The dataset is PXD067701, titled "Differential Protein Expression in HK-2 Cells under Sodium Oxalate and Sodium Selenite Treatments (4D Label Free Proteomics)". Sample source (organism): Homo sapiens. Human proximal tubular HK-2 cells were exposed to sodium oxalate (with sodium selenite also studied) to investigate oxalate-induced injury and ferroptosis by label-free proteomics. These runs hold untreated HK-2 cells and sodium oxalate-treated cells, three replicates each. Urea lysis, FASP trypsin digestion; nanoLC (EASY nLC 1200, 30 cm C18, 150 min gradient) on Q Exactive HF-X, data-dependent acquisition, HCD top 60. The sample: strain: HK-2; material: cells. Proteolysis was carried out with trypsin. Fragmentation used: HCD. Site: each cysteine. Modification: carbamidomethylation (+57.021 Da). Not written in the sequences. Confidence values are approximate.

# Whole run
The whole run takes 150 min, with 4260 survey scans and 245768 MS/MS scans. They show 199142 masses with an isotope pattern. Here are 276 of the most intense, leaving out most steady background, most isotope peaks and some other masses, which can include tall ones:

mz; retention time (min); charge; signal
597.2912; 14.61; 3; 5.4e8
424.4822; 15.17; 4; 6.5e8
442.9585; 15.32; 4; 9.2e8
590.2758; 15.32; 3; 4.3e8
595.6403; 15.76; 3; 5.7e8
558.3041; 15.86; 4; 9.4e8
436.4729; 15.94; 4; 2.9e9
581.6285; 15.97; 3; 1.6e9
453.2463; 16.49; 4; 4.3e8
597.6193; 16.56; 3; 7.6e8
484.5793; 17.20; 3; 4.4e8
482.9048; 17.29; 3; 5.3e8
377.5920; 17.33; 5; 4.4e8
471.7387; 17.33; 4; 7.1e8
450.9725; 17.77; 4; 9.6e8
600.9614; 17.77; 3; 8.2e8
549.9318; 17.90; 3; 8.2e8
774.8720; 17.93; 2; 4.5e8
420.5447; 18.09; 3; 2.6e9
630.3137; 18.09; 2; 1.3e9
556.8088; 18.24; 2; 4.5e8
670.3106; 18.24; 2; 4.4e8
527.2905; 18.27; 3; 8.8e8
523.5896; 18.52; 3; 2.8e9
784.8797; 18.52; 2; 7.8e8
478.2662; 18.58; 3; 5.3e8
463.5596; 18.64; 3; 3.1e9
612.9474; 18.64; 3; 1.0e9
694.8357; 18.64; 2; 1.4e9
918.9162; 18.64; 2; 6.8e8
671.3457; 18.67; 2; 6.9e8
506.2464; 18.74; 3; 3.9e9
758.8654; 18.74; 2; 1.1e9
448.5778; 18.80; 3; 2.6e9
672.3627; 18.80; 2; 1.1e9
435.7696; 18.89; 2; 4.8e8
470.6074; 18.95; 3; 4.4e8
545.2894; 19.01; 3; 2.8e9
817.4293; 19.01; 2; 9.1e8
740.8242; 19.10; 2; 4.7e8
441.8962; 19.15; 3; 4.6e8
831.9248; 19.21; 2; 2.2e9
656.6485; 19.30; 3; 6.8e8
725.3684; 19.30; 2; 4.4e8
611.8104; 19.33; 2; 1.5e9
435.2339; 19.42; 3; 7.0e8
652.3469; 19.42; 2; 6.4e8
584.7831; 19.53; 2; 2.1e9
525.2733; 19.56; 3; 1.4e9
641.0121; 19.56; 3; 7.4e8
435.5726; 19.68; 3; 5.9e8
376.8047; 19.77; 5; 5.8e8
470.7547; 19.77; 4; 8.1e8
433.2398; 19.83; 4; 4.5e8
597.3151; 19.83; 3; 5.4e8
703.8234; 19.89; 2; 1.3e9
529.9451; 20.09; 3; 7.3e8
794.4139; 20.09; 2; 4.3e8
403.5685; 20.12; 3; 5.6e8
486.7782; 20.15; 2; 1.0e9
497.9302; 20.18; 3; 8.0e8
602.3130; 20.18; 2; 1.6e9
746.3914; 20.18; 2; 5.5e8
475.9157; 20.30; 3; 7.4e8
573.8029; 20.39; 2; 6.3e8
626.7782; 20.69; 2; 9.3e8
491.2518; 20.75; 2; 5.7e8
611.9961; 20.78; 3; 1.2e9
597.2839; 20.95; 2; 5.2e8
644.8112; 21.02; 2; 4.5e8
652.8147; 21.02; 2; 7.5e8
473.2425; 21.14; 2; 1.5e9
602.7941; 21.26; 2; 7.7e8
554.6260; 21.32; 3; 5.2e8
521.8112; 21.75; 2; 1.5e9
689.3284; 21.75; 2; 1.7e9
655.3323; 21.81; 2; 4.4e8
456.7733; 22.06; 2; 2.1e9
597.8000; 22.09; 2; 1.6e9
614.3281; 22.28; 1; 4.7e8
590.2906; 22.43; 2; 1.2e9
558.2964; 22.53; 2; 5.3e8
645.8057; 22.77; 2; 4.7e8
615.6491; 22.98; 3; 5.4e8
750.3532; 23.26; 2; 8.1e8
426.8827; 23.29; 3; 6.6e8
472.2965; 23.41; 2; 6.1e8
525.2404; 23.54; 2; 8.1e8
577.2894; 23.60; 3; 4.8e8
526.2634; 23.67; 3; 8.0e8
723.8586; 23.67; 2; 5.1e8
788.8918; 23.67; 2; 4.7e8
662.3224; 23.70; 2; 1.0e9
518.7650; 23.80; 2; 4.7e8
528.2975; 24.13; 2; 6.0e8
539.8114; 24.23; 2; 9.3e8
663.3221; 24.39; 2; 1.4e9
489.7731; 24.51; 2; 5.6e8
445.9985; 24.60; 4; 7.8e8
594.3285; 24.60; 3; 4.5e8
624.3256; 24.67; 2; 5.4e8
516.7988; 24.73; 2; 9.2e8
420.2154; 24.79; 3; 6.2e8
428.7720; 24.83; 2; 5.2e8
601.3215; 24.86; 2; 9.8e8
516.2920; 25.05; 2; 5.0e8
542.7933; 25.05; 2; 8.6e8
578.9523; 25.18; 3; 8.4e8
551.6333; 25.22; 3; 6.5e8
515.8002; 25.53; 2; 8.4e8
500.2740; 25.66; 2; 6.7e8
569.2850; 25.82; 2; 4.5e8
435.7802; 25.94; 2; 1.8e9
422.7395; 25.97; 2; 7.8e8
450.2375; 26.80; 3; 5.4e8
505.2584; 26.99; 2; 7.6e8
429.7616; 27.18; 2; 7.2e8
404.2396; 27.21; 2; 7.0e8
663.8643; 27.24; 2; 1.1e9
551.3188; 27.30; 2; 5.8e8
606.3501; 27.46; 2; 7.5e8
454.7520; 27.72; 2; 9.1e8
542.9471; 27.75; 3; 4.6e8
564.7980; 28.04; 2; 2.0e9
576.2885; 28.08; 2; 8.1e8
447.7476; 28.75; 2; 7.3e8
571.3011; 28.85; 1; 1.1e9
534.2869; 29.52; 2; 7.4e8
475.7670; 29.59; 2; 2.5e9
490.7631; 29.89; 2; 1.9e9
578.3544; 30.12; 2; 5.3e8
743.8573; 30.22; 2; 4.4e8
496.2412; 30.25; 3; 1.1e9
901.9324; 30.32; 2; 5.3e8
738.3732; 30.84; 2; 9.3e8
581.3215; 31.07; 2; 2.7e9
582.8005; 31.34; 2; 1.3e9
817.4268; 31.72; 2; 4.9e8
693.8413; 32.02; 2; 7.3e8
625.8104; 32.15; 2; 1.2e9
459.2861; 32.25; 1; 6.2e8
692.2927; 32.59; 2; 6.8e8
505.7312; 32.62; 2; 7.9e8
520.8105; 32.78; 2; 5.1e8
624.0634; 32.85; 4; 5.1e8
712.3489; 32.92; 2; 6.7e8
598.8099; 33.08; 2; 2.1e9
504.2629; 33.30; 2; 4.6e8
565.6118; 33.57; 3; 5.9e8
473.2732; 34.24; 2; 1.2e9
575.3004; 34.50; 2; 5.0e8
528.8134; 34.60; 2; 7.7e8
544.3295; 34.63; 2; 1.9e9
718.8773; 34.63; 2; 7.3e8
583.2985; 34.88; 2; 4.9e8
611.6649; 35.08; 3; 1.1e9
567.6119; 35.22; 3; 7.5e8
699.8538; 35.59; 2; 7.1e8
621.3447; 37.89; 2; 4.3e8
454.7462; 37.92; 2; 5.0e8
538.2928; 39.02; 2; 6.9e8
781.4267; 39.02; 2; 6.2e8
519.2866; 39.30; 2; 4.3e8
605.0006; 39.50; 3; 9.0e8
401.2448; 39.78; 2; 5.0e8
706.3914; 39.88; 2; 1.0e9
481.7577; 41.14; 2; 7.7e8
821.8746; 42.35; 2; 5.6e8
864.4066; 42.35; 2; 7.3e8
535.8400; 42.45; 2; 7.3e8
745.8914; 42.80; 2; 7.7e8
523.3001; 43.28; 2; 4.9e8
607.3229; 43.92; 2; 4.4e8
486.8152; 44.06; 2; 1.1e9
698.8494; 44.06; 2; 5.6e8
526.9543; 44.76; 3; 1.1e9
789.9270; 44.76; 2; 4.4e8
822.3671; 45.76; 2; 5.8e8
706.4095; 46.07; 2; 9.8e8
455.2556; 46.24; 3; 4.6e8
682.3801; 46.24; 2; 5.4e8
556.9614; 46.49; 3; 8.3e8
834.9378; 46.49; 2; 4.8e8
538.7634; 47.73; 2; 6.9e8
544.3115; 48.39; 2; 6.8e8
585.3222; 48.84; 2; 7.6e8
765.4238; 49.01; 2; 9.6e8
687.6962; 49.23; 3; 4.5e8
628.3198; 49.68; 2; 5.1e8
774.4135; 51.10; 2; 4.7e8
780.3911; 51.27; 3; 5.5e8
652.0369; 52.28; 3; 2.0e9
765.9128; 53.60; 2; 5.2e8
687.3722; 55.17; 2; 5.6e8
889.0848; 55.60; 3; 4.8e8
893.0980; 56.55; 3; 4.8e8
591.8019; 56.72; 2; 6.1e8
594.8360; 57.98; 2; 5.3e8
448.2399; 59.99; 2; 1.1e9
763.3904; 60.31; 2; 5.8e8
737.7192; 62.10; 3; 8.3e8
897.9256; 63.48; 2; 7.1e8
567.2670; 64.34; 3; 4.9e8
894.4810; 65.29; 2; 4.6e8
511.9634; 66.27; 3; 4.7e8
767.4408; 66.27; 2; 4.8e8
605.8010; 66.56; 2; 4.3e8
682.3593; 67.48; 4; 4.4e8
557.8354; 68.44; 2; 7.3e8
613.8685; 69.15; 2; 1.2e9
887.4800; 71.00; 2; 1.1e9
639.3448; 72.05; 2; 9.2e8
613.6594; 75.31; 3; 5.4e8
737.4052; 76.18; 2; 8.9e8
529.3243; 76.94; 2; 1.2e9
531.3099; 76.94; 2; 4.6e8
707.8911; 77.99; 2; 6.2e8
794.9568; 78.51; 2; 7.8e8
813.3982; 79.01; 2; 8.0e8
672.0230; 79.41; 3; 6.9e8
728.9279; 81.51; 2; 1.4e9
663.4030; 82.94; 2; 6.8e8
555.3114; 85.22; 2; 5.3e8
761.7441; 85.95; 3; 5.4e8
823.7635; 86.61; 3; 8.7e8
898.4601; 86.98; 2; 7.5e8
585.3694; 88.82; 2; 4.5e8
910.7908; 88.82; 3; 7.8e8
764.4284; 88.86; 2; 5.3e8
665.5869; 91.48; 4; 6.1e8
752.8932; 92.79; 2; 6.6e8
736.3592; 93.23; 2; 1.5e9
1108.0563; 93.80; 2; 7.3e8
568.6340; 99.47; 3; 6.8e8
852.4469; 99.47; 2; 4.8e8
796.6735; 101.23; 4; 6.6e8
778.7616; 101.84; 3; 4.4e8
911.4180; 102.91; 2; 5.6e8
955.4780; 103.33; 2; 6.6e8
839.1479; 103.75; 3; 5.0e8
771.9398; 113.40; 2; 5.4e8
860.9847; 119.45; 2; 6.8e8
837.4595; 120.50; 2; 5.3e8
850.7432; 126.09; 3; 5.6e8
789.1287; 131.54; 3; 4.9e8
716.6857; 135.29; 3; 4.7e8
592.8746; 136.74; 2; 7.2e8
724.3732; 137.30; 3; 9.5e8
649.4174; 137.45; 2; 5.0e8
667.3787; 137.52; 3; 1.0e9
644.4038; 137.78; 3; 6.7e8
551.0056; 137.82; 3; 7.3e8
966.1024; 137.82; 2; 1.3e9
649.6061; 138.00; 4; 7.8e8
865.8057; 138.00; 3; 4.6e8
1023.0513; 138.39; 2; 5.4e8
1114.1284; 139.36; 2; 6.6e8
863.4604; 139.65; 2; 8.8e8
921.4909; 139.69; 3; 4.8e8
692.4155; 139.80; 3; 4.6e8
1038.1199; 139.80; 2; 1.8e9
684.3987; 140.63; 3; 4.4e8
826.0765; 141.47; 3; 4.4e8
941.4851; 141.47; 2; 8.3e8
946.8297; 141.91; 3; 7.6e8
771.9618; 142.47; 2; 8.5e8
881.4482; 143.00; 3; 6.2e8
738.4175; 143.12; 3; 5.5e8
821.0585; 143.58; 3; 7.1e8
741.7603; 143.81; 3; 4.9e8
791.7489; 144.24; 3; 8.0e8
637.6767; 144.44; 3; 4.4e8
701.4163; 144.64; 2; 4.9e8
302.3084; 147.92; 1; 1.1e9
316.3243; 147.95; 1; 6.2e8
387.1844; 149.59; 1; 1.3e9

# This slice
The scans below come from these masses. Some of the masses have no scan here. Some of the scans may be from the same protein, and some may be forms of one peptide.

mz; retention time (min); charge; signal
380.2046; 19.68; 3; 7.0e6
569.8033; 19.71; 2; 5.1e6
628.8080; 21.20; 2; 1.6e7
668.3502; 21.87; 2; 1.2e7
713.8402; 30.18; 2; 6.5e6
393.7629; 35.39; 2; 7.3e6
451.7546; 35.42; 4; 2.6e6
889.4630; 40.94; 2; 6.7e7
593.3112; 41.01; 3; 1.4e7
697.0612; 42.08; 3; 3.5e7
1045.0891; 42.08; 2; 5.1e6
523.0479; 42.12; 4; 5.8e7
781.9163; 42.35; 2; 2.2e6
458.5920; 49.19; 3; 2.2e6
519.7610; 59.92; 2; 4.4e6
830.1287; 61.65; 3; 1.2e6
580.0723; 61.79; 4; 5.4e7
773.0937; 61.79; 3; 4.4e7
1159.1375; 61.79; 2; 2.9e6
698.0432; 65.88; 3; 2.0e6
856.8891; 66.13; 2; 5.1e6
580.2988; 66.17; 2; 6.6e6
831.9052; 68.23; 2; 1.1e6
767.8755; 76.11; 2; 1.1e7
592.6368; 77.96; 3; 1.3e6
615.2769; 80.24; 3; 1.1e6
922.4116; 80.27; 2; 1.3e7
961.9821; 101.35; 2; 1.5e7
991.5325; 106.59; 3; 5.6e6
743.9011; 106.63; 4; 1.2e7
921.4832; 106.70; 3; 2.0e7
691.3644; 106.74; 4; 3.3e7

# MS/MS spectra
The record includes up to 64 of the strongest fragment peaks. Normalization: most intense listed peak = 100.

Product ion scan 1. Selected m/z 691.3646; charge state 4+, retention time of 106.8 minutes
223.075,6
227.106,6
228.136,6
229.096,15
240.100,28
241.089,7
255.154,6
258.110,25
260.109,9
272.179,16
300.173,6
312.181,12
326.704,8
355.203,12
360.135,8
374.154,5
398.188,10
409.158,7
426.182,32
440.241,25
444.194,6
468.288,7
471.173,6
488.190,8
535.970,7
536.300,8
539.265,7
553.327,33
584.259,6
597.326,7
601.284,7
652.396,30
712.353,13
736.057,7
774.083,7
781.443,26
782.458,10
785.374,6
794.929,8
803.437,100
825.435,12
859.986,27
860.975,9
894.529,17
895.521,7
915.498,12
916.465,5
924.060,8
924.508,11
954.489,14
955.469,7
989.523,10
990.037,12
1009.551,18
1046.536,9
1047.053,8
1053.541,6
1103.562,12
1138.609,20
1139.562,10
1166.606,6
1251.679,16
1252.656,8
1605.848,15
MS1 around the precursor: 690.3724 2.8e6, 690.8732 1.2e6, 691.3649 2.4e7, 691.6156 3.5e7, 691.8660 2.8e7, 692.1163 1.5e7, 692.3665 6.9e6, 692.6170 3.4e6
Assignments: y2+ 312.181; y3+ 440.241; y4+ 553.327; y5+ 652.396; y5++ 326.704; y6+ 781.443; y7+ 894.529; y8+ 1009.551; y9+ 1138.609; y10+ 1251.679; y13+ 1605.848; y13++ 803.437; y13+++ 535.970; y14++ 859.986; y16++ 989.523; y17++ 1046.536; y18++ 1103.562; y18+++ 736.057; b2+ 258.110; b3+ 444.194; b6+ 785.374; y4-NH3+ 536.300; y13-NH3++ 794.929; y15-NH3++ 915.498; b2-H2O+ 240.100; b2-NH3+ 241.089; b3-H2O+ 426.182; b4-H2O+ 539.265; b9-H2O+ 1139.562; int(PE) 227.106; int(LN) 228.136; int(NN) 229.096; int(MQ) 260.109; int(WL-CO) 272.179; int(WL) 300.173; int(PEK) 355.203; int(NNM) 360.135; int(NMQ) 374.154; int(IPEK) 468.288; int(PEKLE) 597.326; int(PEKLED) 712.353
Proposed sequence: EQWLNNMQIPEKLEDLEVIQHR
Estimated confidence: 99%
Protein: Spectrin beta chain, non-erythrocytic 1 (SPTBN1, Q01082)

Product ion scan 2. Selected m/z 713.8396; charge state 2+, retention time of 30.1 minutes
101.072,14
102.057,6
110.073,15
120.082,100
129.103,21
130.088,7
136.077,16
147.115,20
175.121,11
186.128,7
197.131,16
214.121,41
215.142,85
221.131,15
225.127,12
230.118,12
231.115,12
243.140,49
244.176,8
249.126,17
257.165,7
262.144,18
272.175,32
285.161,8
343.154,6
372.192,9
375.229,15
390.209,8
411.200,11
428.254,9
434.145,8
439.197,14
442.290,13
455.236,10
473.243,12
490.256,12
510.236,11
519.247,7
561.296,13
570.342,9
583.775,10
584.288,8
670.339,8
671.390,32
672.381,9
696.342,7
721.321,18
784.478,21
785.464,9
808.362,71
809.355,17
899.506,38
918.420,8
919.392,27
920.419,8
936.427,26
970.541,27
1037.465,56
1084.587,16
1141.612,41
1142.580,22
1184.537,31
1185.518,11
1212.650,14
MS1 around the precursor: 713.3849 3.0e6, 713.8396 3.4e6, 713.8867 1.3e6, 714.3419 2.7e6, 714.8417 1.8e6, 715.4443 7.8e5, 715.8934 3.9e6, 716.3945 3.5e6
Assignments: y1+ 147.115; y2+ 262.144; y3+ 375.229; y4+ 490.256; y5+ 561.296; y6+ 721.321; y7+ 808.362; y8+ 936.427; y9+ 1037.465; y9++ 519.247; y10+ 1184.537; b2+ 243.140; b3+ 390.209; y1-H2O+ 129.103; y1-NH3+ 130.088; y8-H2O+ 918.420; y9-H2O++ 510.236; y10-H2O++ 583.775; b2-H2O+ 225.127; b3-H2O+ 372.192; b4-H2O+ 473.243; b8-H2O+ 919.392; a1+ 102.057; a2+ 215.142; int(FT-CO) 221.131; int(TQ) 230.118; int(FT-H2O) 231.115; int(FT) 249.126; imm. Q 101.072; imm. F 120.082
Proposed sequence: ELFTQSCADLDK
Estimated confidence: 99%
Protein: Spectrin beta chain, non-erythrocytic 1 (SPTBN1, Q01082)

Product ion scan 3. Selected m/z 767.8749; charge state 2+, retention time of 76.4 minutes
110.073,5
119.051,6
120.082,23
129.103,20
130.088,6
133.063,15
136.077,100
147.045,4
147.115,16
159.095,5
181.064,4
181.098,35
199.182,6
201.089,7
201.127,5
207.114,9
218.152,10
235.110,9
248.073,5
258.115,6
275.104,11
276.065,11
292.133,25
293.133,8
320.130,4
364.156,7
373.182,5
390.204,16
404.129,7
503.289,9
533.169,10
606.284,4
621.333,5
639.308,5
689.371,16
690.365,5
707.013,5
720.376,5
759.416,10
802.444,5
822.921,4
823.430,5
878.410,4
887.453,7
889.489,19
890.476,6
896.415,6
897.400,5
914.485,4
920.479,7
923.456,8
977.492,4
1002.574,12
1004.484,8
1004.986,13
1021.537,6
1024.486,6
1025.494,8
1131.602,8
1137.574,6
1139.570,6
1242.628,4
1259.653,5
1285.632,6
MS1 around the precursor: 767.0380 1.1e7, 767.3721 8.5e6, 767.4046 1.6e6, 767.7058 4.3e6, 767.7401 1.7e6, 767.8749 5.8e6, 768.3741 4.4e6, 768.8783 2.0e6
Assignments: y1+ 147.115; y3+ 390.204; y4+ 503.289; y5+ 689.371; y6+ 802.444; y7+ 889.489; y8+ 1002.574; y9+ 1131.602; y10+ 1259.653; b2+ 276.065; b3+ 404.129; b4+ 533.169; y1-H2O+ 129.103; y1-NH3+ 130.088; y3-NH3+ 373.182; y10-NH3+ 1242.628; y10-H2O++ 621.333; a2+ 248.073; imm. W 159.095
Proposed sequence: DCQELSLWINEK
Estimated confidence: 99%
Protein: Spectrin beta chain, non-erythrocytic 1 (SPTBN1, Q01082)

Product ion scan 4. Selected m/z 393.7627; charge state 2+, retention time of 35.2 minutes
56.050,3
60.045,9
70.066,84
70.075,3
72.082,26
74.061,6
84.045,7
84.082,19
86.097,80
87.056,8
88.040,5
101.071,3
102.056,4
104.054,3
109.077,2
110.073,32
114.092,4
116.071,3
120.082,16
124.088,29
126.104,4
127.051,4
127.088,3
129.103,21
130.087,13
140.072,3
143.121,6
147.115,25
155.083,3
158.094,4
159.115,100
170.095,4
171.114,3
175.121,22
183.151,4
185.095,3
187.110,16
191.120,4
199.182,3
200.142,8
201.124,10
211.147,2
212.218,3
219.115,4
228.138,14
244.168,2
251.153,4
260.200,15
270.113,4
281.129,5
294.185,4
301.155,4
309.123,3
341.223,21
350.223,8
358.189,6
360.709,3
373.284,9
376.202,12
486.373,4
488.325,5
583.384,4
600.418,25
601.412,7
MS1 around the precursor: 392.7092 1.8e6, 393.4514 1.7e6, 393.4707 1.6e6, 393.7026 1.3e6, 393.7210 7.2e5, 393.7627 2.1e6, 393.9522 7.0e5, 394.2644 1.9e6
Assignments: y1+ 147.115; y2+ 260.200; y3+ 373.284; y4+ 486.373; y5+ 600.418; b2+ 187.110; b3+ 301.155; y1-H2O+ 129.103; y1-NH3+ 130.087; y5-NH3+ 583.384; a1+ 60.045; a2+ 159.115; int(NI-CO) 200.142; int(NI) 228.138; int(NIL) 341.223; imm. V 72.082; imm. K-NH3 84.082; imm. L/I 86.097; imm. N 87.056
Proposed sequence: SVNILLK
Estimated confidence: 98%
Protein: Spectrin beta chain, non-erythrocytic 1 (SPTBN1, Q01082) (or a close relative)

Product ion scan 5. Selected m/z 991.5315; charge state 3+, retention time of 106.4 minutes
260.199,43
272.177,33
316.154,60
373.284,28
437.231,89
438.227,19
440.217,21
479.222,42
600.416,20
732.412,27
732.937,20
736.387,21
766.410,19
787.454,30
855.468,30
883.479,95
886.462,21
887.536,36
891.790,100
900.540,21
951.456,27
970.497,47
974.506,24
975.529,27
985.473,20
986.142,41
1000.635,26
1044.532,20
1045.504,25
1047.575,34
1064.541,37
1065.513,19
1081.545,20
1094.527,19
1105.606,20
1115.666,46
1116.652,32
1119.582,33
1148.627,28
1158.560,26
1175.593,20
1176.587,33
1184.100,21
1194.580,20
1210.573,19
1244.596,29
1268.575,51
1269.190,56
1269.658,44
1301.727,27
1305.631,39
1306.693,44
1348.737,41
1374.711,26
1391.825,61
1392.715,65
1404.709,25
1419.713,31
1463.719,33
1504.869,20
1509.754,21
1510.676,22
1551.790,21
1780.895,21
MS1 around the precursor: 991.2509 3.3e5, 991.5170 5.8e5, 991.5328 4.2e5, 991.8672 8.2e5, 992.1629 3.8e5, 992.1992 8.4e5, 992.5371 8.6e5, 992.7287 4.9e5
Compared with scan 4, the neutral mass is about 2186.06 Da heavier. Shared peaks include scan 4's y2+, y3+ and y5+.
Assignments: y2+ 260.199; y3+ 373.284; y5+ 600.416; y9+ 1000.635; y10+ 1115.666; b3+ 437.231; b6+ 736.387; b8+ 951.456; b9+ 1064.541; b10-NH3+ 1175.593; b25-H2O++ 1404.709; a2+ 272.177
Proposed sequence: WLHGLESQIQSDDYGKDLTSVNILLK
Estimated confidence: 90%
Protein: Spectrin beta chain, non-erythrocytic 1 (SPTBN1, Q01082)

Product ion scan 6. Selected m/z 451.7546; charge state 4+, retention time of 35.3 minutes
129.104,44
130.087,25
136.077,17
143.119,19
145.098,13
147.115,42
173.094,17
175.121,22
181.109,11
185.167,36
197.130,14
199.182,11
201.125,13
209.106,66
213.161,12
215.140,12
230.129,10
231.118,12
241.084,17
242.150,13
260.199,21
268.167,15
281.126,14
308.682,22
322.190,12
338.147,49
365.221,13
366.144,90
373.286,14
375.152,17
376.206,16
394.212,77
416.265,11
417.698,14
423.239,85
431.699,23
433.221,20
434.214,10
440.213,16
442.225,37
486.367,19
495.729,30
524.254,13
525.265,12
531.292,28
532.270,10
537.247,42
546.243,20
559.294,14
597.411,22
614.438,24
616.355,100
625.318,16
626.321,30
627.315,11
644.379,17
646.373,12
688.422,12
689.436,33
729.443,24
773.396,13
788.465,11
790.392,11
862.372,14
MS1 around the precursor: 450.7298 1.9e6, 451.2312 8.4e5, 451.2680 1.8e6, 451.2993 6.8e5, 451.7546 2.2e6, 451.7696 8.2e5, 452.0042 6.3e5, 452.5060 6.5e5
Assignments: y1+ 147.115; y2+ 260.199; y3+ 373.286; y4+ 486.367; y5+ 614.438; b7++ 375.152; b8+ 862.372; b8++ 431.699; b9++ 495.729; b10++ 546.243; b12+++ 440.213; y1-H2O+ 129.104; y1-NH3+ 130.087; y5-NH3+ 597.411; b7-H2O++ 366.144; b10-H2O++ 537.247
Proposed sequence: STDHGHNLQTVQLLIK
Estimated confidence: 99%
Protein: Spectrin beta chain, non-erythrocytic 1 (SPTBN1, Q01082)

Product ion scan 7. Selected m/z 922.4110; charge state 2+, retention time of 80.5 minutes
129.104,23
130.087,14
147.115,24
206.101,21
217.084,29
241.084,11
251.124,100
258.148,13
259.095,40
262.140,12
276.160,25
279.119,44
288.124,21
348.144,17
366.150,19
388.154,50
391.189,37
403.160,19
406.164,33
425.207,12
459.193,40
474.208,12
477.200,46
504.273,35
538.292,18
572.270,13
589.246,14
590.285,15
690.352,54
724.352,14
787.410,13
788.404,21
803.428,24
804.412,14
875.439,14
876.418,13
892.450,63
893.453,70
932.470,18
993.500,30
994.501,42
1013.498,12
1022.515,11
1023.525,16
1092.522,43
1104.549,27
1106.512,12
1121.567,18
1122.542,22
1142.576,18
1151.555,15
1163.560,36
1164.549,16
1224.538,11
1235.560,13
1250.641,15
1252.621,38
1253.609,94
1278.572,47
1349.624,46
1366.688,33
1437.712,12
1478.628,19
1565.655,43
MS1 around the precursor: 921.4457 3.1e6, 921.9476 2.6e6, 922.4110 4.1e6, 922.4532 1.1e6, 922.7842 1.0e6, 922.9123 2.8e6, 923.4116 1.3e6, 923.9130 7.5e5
Assignments: y1+ 147.115; y2+ 276.160; y3+ 391.189; y4+ 504.273; y5+ 690.352; y6+ 803.428; y7+ 932.470; y8+ 1092.522; y9+ 1163.560; y10+ 1278.572; y11+ 1349.624; y12+ 1478.628; y13+ 1565.655; b2+ 279.119; b3+ 366.150; y1-H2O+ 129.104; y1-NH3+ 130.087; y2-H2O+ 258.148; b3-H2O+ 348.144; a2+ 251.124; int(SEA) 288.124; int(ACEL) 474.208
Proposed sequence: MFSEADACELWIDEK
Estimated confidence: 99%
Protein: Spectrin beta chain, non-erythrocytic 1 (SPTBN1, Q01082)
Likely interfering peptide: EEFAIMQTPAGELYDK, charge 2, m/z 921.45; its peaks: b2+ 259.095; y2+ 262.140; b3+ 406.164; y3+ 425.207; b4+ 477.200; y4+ 538.292; b5+ 590.285; y8+ 892.450; y9+ 993.500

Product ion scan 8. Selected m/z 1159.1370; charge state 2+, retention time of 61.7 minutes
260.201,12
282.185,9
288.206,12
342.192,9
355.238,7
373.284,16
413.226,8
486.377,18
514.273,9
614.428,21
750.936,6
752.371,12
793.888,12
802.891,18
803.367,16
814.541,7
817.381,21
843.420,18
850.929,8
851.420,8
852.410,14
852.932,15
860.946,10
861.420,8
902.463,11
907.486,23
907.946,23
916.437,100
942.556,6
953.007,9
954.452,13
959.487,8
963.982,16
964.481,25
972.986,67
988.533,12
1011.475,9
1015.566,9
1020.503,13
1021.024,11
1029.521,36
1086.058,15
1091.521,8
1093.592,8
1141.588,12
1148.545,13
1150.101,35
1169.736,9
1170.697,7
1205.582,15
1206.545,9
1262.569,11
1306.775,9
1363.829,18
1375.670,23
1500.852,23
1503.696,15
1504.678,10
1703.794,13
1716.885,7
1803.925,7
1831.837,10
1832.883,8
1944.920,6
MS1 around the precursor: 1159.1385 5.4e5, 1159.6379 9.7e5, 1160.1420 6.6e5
Compared with scan 6, this peptide measures about 513.27 Da heavier. Shared peaks include scan 6's y2+, y3+ and y5+. Moved by the same mass, divided by the ion's charge: that scan's b8+ to 1375.670 (b13+ here), b10++ to 802.891 (b15++ here).
Assignments: y2+ 260.201; y3+ 373.284; y5+ 614.428; y7+ 814.541; y10+ 1169.736; y11+ 1306.775; y12+ 1363.829; y13+ 1500.852; y13++ 750.936; y17++ 953.007; y18++ 988.533; y20++ 1093.592; b4+ 413.226; b5+ 514.273; b8+ 817.381; b9+ 954.452; b10+ 1011.475; b12+ 1262.569; b13+ 1375.670; b14+ 1503.696; b15++ 802.891; b16+ 1703.794; b16++ 852.410; b17++ 916.437; b18++ 972.986; b19++ 1029.521; b20++ 1086.058; b15-H2O++ 793.888; b16-H2O++ 843.420; b17-NH3++ 907.946; b18-H2O++ 963.982; b18-NH3++ 964.481; b19-H2O++ 1020.503; b19-NH3++ 1021.024; parent-H2O++ 1150.101; int(QLL) 355.238
Proposed sequence: MPLATSTDHGHNLQTVQLLIK
Estimated confidence: 99%
Protein: Spectrin beta chain, non-erythrocytic 1 (SPTBN1, Q01082)

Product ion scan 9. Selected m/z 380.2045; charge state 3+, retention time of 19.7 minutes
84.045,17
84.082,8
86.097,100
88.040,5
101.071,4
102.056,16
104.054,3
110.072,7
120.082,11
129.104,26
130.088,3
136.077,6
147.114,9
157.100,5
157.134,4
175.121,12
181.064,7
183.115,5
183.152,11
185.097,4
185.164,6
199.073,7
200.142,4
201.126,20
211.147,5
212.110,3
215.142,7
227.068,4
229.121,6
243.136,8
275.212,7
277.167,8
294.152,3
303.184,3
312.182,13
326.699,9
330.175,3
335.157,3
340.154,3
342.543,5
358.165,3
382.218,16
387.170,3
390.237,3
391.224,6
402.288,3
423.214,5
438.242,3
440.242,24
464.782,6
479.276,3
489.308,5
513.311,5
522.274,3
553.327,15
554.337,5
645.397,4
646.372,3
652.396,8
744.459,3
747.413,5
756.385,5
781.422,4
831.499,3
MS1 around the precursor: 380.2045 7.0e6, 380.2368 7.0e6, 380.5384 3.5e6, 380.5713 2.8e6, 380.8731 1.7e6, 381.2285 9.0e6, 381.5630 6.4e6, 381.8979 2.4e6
Relative to scan 1, this peptide measures about 1623.84 Da lighter. Shared peaks include that scan's y2+, y3+, y4+, y5+ and y5++.
Assignments: y1+ 175.121; y2+ 312.182; y3+ 440.242; y4+ 553.327; y4++ 277.167; y5+ 652.396; y5++ 326.699; y6++ 391.224; b3+ 358.165; y3-NH3+ 423.214; y3-NH3++ 212.110; y6-H2O++ 382.218; b2-H2O+ 227.068; b3-H2O+ 340.154; a1+ 102.056; int(DL-CO) 201.126; int(LE-CO) 215.142; int(DL) 229.121; int(LE) 243.136; imm. E-H2O 84.045; imm. L/I 86.097; imm. D 88.040; imm. Q 101.071; imm. H 110.072
Proposed sequence: EDLEVIQHR
Estimated confidence: 99%
Protein: Spectrin beta chain, non-erythrocytic 1 (SPTBN1, Q01082)

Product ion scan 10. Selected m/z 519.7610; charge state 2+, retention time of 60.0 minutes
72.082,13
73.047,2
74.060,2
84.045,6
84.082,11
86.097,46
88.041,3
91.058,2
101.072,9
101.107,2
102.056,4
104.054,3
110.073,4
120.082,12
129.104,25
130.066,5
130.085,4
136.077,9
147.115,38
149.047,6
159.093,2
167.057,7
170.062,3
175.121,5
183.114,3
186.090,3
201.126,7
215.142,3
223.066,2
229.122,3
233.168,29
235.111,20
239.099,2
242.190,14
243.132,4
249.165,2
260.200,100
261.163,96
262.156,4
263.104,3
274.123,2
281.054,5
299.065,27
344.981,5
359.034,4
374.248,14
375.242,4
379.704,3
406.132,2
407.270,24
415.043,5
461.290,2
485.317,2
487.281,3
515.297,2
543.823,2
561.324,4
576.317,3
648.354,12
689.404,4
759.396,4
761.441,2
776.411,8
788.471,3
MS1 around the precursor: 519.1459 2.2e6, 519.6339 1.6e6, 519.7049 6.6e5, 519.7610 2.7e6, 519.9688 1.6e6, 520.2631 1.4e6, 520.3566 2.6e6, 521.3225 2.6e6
Assignments: y1+ 175.121; y2+ 262.156; y3+ 375.242; y4+ 561.324; y5+ 648.354; y6+ 776.411; b2+ 263.104; y6-NH3+ 759.396; y6-H2O++ 379.704; a1+ 88.041; a2+ 235.111; imm. Q-NH3 84.045; imm. L/I 86.097; imm. Q 101.072; imm. F 120.082; imm. W 159.093
Proposed sequence: DFQSWLSR
Estimated confidence: 85%
Protein: Spectrin beta chain, non-erythrocytic 1 (SPTBN1, Q01082)

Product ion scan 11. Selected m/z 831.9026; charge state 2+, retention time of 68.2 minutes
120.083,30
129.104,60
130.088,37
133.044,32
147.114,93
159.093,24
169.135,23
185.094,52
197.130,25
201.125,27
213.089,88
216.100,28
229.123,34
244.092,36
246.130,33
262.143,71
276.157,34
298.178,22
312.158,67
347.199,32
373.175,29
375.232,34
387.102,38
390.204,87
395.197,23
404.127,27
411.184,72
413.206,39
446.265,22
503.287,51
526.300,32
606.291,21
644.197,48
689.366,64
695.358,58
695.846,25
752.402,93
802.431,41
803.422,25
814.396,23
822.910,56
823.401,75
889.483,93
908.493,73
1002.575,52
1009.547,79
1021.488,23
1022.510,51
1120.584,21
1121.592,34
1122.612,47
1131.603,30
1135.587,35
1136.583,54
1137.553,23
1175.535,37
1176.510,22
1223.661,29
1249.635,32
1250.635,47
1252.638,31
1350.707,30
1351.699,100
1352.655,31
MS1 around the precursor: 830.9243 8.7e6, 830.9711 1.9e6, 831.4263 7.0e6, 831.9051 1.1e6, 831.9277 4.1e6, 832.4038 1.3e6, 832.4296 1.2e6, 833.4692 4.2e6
Compared with scan 3, this peptide measures about 128.06 Da heavier. Shared peaks include that scan's y1+, y3+, y4+, y5+, y6+, y7+, y8+ and y9+. Moved by the same mass: that scan's b2+ to 404.127 (b3+ here).
Assignments: y1+ 147.114; y2+ 276.157; y3+ 390.204; y4+ 503.287; y5+ 689.366; y6+ 802.431; y7+ 889.483; y8+ 1002.575; y9+ 1131.603; b2+ 244.092; b3+ 404.127; y1-H2O+ 129.104; y1-NH3+ 130.088; y3-NH3+ 373.175; b3-NH3+ 387.102; b5-NH3+ 644.197; a2+ 216.100; parent-H2O++ 822.910; parent-NH3++ 823.401; imm. C(cam) 133.044; imm. W 159.093
Proposed sequence: QDCQELSLWINEK
Estimated confidence: 99%
Protein: Spectrin beta chain, non-erythrocytic 1 (SPTBN1, Q01082)

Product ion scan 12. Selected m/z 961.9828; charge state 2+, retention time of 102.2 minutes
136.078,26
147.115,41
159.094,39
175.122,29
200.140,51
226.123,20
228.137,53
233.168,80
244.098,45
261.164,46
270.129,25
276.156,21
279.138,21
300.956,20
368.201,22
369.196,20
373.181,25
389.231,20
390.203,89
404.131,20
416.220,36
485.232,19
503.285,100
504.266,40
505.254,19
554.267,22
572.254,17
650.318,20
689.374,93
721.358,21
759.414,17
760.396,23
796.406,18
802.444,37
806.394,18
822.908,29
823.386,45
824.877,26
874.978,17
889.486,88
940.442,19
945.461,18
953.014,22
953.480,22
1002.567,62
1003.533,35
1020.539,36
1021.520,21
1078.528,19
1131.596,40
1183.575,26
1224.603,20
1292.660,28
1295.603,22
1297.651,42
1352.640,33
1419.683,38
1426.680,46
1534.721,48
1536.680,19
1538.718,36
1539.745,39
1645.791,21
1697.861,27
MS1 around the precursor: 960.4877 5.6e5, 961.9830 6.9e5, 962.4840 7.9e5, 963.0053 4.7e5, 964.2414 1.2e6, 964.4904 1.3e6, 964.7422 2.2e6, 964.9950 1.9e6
Against scan 11, this peptide measures about 260.16 Da heavier. Shared peaks include that scan's y2+, y3+, y4+, y5+, y6+, y7+, y8+ and y9+.
Assignments: y1+ 147.115; y2+ 276.156; y3+ 390.203; y4+ 503.285; y5+ 689.374; y6+ 802.444; y7+ 889.486; y8+ 1002.567; y9+ 1131.596; y11+ 1419.683; y12+ 1534.721; b2+ 261.164; y3-NH3+ 373.181; y13-NH3+ 1645.791; y13-H2O++ 822.908; y13-NH3++ 823.386; a2+ 233.168; parent-NH3++ 953.480; int(IN-CO) 200.140; int(IN) 228.137; imm. W 159.094
Proposed sequence: FLQDCQELSLWINEK
Estimated confidence: 99%
Protein: Spectrin beta chain, non-erythrocytic 1 (SPTBN1, Q01082)

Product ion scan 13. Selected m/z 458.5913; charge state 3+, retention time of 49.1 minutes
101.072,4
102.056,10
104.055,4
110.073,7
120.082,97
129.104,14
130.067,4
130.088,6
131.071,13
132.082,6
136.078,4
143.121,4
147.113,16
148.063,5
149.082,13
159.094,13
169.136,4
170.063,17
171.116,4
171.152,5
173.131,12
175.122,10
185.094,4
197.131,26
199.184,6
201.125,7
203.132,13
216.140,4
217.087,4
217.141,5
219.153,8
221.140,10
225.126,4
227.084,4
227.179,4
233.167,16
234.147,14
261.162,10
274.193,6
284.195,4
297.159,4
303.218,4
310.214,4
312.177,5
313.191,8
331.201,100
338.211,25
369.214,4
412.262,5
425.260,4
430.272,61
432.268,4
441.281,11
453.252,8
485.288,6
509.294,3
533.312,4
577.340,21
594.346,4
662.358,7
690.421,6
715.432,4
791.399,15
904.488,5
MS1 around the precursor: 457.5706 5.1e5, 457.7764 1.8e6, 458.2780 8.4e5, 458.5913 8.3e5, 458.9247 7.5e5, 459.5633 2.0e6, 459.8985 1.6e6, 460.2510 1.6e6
Assignments: y1+ 175.122; y2+ 303.218; y3+ 432.268; y4+ 533.312; y5+ 662.358; y6+ 791.399; y7+ 904.488; y8++ 509.294; y10++ 594.346; imm. E 102.056; imm. W 159.094
Proposed sequence: WGLLIEETEKR
Estimated confidence: 90%
Protein: Spectrin beta chain, non-erythrocytic 1 (SPTBN1, Q01082)

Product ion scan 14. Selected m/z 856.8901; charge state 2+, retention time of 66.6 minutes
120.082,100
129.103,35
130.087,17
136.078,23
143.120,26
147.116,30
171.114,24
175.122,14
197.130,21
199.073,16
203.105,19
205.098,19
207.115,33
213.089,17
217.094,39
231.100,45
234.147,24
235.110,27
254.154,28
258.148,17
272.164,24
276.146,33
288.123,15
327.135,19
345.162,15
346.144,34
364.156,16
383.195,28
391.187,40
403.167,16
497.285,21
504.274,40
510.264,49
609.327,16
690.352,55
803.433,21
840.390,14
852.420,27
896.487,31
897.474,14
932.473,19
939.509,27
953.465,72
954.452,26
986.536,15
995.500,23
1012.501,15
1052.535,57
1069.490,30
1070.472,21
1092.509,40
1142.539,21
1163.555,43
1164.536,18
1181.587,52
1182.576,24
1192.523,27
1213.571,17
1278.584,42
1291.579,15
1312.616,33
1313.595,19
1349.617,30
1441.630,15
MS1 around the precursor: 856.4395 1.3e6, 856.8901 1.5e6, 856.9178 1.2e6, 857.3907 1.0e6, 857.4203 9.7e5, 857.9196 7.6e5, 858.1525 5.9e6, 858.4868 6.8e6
Compared with scan 7, this peptide measures about 131.04 Da lighter. Recurring here: scan 7's y4+, y5+, y6+, y7+, y8+, y9+, y10+ and y11+. Moved by the same mass: that scan's b3+ to 235.110 (b2+ here).
Assignments: y1+ 147.116; y3+ 391.187; y4+ 504.274; y5+ 690.352; y6+ 803.433; y7+ 932.473; y8+ 1092.509; y9+ 1163.555; y10+ 1278.584; y11+ 1349.617; b2+ 235.110; b3+ 364.156; y1-H2O+ 129.103; y1-NH3+ 130.087; y2-H2O+ 258.148; b2-H2O+ 217.094; b3-H2O+ 346.144; a2+ 207.115; int(SEA) 288.123; int(CEL) 403.167; imm. F 120.082
Proposed sequence: FSEADACELWIDEK
Estimated confidence: 99%
Protein: Spectrin beta chain, non-erythrocytic 1 (SPTBN1, Q01082)

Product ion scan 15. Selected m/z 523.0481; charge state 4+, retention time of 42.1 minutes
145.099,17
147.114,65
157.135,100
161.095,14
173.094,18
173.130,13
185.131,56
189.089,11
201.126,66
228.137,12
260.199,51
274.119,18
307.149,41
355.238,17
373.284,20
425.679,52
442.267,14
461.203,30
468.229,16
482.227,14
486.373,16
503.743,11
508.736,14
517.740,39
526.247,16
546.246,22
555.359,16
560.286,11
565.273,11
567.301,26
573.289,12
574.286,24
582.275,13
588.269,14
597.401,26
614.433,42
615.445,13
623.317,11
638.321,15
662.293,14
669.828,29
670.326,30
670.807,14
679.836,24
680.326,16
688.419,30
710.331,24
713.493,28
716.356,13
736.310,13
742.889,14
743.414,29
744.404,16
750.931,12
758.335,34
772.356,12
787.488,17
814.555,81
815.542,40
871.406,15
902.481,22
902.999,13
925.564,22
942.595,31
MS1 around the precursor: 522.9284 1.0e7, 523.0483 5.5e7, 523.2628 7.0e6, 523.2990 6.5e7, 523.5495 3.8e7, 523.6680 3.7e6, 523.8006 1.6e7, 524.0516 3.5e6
Relative to scan 8, the neutral mass is about 228.10 Da lighter. The peaks in common include scan 8's y2+, y3+, y5+, y7+ and y13++. Shifted by that mass: scan 8's b4+ to 185.131 (b2+ here).
Assignments: y1+ 147.114; y2+ 260.199; y3+ 373.284; y4+ 486.373; y5+ 614.433; y6+ 713.493; y7+ 814.555; y8+ 942.595; y13++ 750.931; y16++ 902.481; b2+ 185.131; b10++ 517.740; b11++ 574.286; b12++ 638.321; y5-NH3+ 597.401; y8-NH3+ 925.564; b10-H2O++ 508.736; b11-H2O++ 565.273; b13-H2O++ 679.836; b13-NH3++ 680.326; a2+ 157.135; int(AT-CO) 145.099; int(TS-CO) 161.095; int(AT) 173.094; int(TV-CO) 173.130; int(TS) 189.089; int(TV) 201.126; int(NL) 228.137; int(QLL) 355.238; int(LQTV) 442.267
Proposed sequence: LATSTDHGHNLQTVQLLIK
Estimated confidence: 99%
Protein: Spectrin beta chain, non-erythrocytic 1 (SPTBN1, Q01082)

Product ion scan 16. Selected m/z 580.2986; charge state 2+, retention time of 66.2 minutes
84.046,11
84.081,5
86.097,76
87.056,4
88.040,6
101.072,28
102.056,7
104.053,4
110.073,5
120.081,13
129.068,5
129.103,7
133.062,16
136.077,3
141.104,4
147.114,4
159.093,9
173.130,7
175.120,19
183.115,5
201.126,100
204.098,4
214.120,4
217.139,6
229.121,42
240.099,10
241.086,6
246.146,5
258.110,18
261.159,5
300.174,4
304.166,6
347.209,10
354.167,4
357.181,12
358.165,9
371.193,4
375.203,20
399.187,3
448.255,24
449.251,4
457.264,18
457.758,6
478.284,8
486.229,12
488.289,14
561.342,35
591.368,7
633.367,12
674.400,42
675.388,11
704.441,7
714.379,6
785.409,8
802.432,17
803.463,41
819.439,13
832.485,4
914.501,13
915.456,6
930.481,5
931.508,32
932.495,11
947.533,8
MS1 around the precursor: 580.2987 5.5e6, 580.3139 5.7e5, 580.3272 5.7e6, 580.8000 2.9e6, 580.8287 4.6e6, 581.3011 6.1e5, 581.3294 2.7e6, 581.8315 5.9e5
Assignments: y1+ 175.120; y2+ 304.166; y3+ 375.203; y4+ 488.289; y6+ 802.432; b2+ 229.121; b3+ 358.165; b4+ 486.229; y6-NH3+ 785.409; a1+ 88.040; a2+ 201.126; imm. E-H2O 84.046; imm. L/I 86.097; imm. Q 101.072; imm. E 102.056; imm. W 159.093
Proposed sequence: DLEQWIAER
Estimated confidence: 99%
Protein: Spectrin beta chain, non-erythrocytic 1 (SPTBN1, Q01082)

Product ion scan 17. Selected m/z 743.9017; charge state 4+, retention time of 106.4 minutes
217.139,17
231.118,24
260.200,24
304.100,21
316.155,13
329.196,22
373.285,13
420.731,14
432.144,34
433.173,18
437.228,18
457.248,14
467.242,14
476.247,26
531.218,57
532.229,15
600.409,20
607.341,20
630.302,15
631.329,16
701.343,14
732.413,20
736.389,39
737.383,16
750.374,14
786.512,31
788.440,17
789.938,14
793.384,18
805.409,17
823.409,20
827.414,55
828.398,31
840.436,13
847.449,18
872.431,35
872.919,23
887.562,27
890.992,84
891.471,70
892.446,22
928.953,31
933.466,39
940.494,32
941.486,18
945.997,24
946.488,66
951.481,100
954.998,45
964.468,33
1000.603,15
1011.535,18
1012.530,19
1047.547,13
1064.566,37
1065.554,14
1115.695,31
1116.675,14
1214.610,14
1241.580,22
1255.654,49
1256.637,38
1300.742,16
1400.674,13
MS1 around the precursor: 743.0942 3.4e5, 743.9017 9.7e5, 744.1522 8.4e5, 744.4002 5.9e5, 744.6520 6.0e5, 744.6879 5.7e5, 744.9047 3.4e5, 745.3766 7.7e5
The same neutral mass as scan 5, at another charge and at about the same time. The peaks in common include scan 5's b3+, b6+, y2+, y3+ and y5+.
Assignments: y2+ 260.200; y3+ 373.285; y5+ 600.409; y7+ 786.512; y8+ 887.562; y13++ 732.413; y14++ 789.938; y15++ 847.449; y17++ 954.998; y18++ 1011.535; b3+ 437.228; b5+ 607.341; b6+ 736.389; b7+ 823.409; b8+ 951.481; b9+ 1064.566; y17-H2O++ 945.997; y17-NH3++ 946.488; b4-H2O+ 476.247; b7-H2O+ 805.409; b8-H2O+ 933.466; b11-H2O++ 631.329
Proposed sequence: WLHGLESQIQSDDYGKDLTSVNILLK
Estimated confidence: 99%
Protein: Spectrin beta chain, non-erythrocytic 1 (SPTBN1, Q01082)
Likely interfering peptide: DGMALDEVWDSSHFALQPGR, charge 3, m/z 744.35; its peaks: b3+ 304.100; y3+ 329.196; y7+ 788.440; y9+ 1012.530; y12+ 1400.674

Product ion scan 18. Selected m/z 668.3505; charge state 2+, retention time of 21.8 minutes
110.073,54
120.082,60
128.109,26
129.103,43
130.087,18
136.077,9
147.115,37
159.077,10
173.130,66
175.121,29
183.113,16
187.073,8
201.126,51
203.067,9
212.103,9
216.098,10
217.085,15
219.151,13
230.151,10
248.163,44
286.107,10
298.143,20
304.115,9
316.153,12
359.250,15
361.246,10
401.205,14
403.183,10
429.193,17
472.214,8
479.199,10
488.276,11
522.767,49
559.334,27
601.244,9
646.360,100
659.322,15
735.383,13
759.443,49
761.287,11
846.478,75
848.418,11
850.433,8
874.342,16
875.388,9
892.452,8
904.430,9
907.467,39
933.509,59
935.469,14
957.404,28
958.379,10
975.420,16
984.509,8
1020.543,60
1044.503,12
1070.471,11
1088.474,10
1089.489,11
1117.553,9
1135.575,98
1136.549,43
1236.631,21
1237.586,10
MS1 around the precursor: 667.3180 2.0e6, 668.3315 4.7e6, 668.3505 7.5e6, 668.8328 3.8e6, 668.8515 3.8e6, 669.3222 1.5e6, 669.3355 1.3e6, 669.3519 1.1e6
Assignments: y1+ 175.121; y3+ 359.250; y5+ 559.334; y6+ 646.360; y7+ 759.443; y8+ 846.478; y9+ 933.509; y10+ 1020.543; y11+ 1135.575; y12+ 1236.631; b2+ 201.126; b3+ 316.153; b4+ 403.183; b9+ 848.418; y11-H2O+ 1117.553; b2-H2O+ 183.113; b3-H2O+ 298.143; b5-H2O+ 472.214; a2+ 173.130; int(SA) 159.077; int(DS) 203.067; int(TD) 217.085; int(TDS-H2O) 286.107; int(TDS) 304.115; int(LSAE) 401.205
Proposed sequence: VTDSSSLSAEAIR
Estimated confidence: 99%
Protein: Spectrin beta chain, non-erythrocytic 1 (SPTBN1, Q01082)

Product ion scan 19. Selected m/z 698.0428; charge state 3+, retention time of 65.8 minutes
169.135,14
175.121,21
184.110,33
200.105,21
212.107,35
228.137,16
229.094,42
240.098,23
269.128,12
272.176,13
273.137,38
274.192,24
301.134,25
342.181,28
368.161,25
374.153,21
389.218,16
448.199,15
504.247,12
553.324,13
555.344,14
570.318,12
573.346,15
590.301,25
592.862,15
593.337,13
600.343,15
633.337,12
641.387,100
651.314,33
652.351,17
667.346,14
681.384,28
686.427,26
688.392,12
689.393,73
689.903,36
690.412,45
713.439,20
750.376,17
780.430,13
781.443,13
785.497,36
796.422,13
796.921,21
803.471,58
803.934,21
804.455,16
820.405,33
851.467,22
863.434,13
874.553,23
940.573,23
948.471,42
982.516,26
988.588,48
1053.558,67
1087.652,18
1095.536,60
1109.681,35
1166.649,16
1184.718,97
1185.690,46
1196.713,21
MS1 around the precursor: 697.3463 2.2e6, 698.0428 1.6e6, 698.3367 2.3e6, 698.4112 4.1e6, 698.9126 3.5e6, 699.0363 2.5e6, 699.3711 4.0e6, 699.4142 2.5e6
Assignments: -
Proposed sequence: no reliable match

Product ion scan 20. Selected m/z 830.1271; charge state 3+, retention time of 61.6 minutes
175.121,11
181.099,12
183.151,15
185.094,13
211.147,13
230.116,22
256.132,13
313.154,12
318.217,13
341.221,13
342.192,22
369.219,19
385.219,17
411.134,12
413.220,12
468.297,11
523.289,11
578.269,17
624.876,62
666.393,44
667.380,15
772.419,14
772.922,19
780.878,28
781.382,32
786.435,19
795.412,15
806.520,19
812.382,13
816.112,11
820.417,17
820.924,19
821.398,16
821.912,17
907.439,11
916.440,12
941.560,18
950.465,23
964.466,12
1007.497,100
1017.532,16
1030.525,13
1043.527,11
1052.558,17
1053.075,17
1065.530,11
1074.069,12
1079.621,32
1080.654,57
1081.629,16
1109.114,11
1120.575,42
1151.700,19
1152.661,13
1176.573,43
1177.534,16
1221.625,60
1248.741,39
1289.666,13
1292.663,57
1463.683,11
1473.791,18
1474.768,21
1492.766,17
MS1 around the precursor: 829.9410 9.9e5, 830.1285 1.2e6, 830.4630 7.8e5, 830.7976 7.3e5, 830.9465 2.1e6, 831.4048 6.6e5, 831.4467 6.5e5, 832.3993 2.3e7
Assignments: -
Proposed sequence: none found

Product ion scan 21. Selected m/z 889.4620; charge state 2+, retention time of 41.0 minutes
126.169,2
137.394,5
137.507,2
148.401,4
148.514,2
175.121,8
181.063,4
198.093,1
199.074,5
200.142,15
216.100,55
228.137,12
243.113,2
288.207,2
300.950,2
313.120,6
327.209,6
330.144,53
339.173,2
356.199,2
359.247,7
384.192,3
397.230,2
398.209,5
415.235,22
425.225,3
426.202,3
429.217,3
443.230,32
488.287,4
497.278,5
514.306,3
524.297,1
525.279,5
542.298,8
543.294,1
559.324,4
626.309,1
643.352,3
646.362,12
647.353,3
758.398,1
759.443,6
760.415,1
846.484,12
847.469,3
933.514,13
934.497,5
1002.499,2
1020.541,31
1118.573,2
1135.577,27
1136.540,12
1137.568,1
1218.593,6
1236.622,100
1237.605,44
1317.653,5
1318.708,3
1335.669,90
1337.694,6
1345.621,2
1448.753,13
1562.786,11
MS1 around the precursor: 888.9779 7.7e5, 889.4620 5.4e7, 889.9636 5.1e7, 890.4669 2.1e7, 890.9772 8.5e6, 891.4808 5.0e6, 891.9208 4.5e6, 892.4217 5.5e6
Relative to scan 18, this peptide measures about 442.22 Da heavier. Shared peaks include scan 18's y5+, y6+, y7+, y8+, y9+, y10+, y11+ and y12+. Shifted by that mass: scan 18's b2+ to 643.352 (b6+ here).
Assignments: y1+ 175.121; y2+ 288.207; y3+ 359.247; y4+ 488.287; y5+ 559.324; y6+ 646.362; y7+ 759.443; y8+ 846.484; y9+ 933.514; y10+ 1020.541; y11+ 1135.577; y12+ 1236.622; y13+ 1335.669; y14+ 1448.753; y15+ 1562.786; b2+ 216.100; b3+ 330.144; b4+ 443.230; b5+ 542.298; b6+ 643.352; y8-NH3++ 415.235; y12-H2O+ 1218.593; y13-H2O+ 1317.653; b2-H2O+ 198.093; b2-NH3+ 199.074; b3-NH3+ 313.120; b4-H2O+ 425.225; b4-NH3+ 426.202; b5-H2O+ 524.297; b5-NH3+ 525.279; b6-NH3+ 626.309; a5+ 514.306; int(NI-CO) 200.142; int(NI) 228.137; int(QN) 243.113; int(NIV) 327.209; int(QNI) 356.199
Proposed sequence: SQNIVTDSSSLSAEAIR
Estimated confidence: 99%
Protein: Spectrin beta chain, non-erythrocytic 1 (SPTBN1, Q01082)

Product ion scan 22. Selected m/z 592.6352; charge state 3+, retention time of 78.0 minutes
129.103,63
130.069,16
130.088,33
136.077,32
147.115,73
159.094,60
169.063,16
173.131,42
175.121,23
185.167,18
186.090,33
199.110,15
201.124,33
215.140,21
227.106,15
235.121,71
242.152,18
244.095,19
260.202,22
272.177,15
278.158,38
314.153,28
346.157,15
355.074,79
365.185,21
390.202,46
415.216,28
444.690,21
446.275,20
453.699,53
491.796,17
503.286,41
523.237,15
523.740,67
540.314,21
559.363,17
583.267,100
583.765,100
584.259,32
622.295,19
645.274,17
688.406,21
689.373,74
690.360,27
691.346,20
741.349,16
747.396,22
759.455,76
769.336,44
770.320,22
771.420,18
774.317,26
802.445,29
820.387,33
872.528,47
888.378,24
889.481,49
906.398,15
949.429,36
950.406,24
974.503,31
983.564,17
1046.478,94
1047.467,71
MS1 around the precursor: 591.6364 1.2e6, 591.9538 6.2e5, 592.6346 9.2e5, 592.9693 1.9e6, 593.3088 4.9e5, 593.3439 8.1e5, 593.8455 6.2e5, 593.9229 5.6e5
Compared with scan 11, the neutral mass is about 113.09 Da heavier. The peaks in common include that scan's y1+, y3+, y4+, y5+, y6+ and y7+.
Assignments: y1+ 147.115; y3+ 390.202; y4+ 503.286; y5+ 689.373; y6+ 802.445; y7+ 889.481; b2+ 242.152; b5+ 645.274; b6+ 774.317; y1-H2O+ 129.103; y1-NH3+ 130.088; y2-NH3++ 130.069; imm. W 159.094
Proposed sequence: LQDCQELSLWINEK
Estimated confidence: 99%
Protein: Spectrin beta chain, non-erythrocytic 1 (SPTBN1, Q01082)

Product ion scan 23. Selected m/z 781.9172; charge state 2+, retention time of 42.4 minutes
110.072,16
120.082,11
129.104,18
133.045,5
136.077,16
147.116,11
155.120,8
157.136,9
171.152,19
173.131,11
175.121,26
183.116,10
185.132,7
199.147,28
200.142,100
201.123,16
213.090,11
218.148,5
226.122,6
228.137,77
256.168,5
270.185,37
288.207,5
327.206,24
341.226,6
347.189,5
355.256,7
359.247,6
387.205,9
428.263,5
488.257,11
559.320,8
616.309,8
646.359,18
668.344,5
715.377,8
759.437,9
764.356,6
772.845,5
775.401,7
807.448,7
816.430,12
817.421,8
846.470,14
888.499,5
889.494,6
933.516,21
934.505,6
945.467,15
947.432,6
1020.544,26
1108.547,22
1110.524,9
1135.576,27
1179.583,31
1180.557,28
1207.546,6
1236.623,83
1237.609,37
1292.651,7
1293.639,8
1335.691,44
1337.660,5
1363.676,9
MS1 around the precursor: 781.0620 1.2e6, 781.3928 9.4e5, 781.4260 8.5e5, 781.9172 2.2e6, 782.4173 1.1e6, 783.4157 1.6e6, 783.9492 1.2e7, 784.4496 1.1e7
Against scan 21, the neutral mass is about 215.09 Da lighter. Shared peaks include scan 21's y6+, y7+, y8+, y9+, y10+, y11+, y12+ and y13+. Moved by the same mass: scan 21's b4+ to 228.137 (b2+ here), b5+ to 327.206 (b3+ here), b6+ to 428.263 (b4+ here).
Assignments: y1+ 175.121; y2+ 288.207; y3+ 359.247; y5+ 559.320; y6+ 646.359; y7+ 759.437; y8+ 846.470; y9+ 933.516; y10+ 1020.544; y11+ 1135.576; y12+ 1236.623; y13+ 1335.691; y13++ 668.344; b2+ 228.137; b3+ 327.206; b4+ 428.263; a2+ 200.142; int(AI-CO) 157.136; int(AI) 185.132
Proposed sequence: NIVTDSSSLSAEAIR
Estimated confidence: 99%
Protein: Spectrin beta chain, non-erythrocytic 1 (SPTBN1, Q01082)

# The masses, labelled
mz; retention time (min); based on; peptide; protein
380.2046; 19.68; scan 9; EDLEVIQHR; SPTBN1
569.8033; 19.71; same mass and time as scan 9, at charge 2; EDLEVIQHR; SPTBN1
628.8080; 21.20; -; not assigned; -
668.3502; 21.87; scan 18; VTDSSSLSAEAIR; SPTBN1
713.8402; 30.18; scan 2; ELFTQSCADLDK; SPTBN1
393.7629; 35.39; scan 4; SVNILLK; SPTBN1 (or a close relative)
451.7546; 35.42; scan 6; STDHGHNLQTVQLLIK; SPTBN1
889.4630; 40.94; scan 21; SQNIVTDSSSLSAEAIR; SPTBN1
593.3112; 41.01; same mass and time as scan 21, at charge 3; SQNIVTDSSSLSAEAIR; SPTBN1
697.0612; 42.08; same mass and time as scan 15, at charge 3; LATSTDHGHNLQTVQLLIK; SPTBN1
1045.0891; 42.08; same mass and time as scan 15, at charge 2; LATSTDHGHNLQTVQLLIK; SPTBN1
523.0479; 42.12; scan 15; LATSTDHGHNLQTVQLLIK; SPTBN1
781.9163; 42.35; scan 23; NIVTDSSSLSAEAIR; SPTBN1
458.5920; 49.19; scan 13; WGLLIEETEKR; SPTBN1
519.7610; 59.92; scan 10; DFQSWLSR; SPTBN1
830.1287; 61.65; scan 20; not assigned; -
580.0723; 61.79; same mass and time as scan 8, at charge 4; MPLATSTDHGHNLQTVQLLIK; SPTBN1
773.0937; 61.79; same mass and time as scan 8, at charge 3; MPLATSTDHGHNLQTVQLLIK; SPTBN1
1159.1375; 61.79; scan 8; MPLATSTDHGHNLQTVQLLIK; SPTBN1
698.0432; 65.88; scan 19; not assigned; -
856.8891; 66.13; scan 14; FSEADACELWIDEK; SPTBN1
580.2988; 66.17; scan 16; DLEQWIAER; SPTBN1
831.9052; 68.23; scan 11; QDCQELSLWINEK; SPTBN1
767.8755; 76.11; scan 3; DCQELSLWINEK; SPTBN1
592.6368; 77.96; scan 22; LQDCQELSLWINEK; SPTBN1
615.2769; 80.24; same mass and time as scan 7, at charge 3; MFSEADACELWIDEK; SPTBN1
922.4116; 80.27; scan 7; MFSEADACELWIDEK; SPTBN1
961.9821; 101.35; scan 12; FLQDCQELSLWINEK; SPTBN1
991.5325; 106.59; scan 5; WLHGLESQIQSDDYGKDLTSVNILLK; SPTBN1
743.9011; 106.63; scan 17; WLHGLESQIQSDDYGKDLTSVNILLK; SPTBN1
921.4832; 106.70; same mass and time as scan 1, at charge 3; EQWLNNMQIPEKLEDLEVIQHR; SPTBN1
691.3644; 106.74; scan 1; EQWLNNMQIPEKLEDLEVIQHR; SPTBN1

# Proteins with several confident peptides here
- Scans 1, 2, 3, 4, 5, 6, 7, 8, 9, 10, 11, 12, 13, 14, 15, 16, 17, 18, 21, 22 and 23: 20 peptides of Spectrin beta chain, non-erythrocytic 1 (SPTBN1, Q01082). These scans cover residues 854-890, 1073-1080, 1280-1294, 1383-1420, 1505-1525, 1548-1564, 1574-1584 and 1709-1717 of its 2364 residues. 1 of the peptides could also come from a close relative.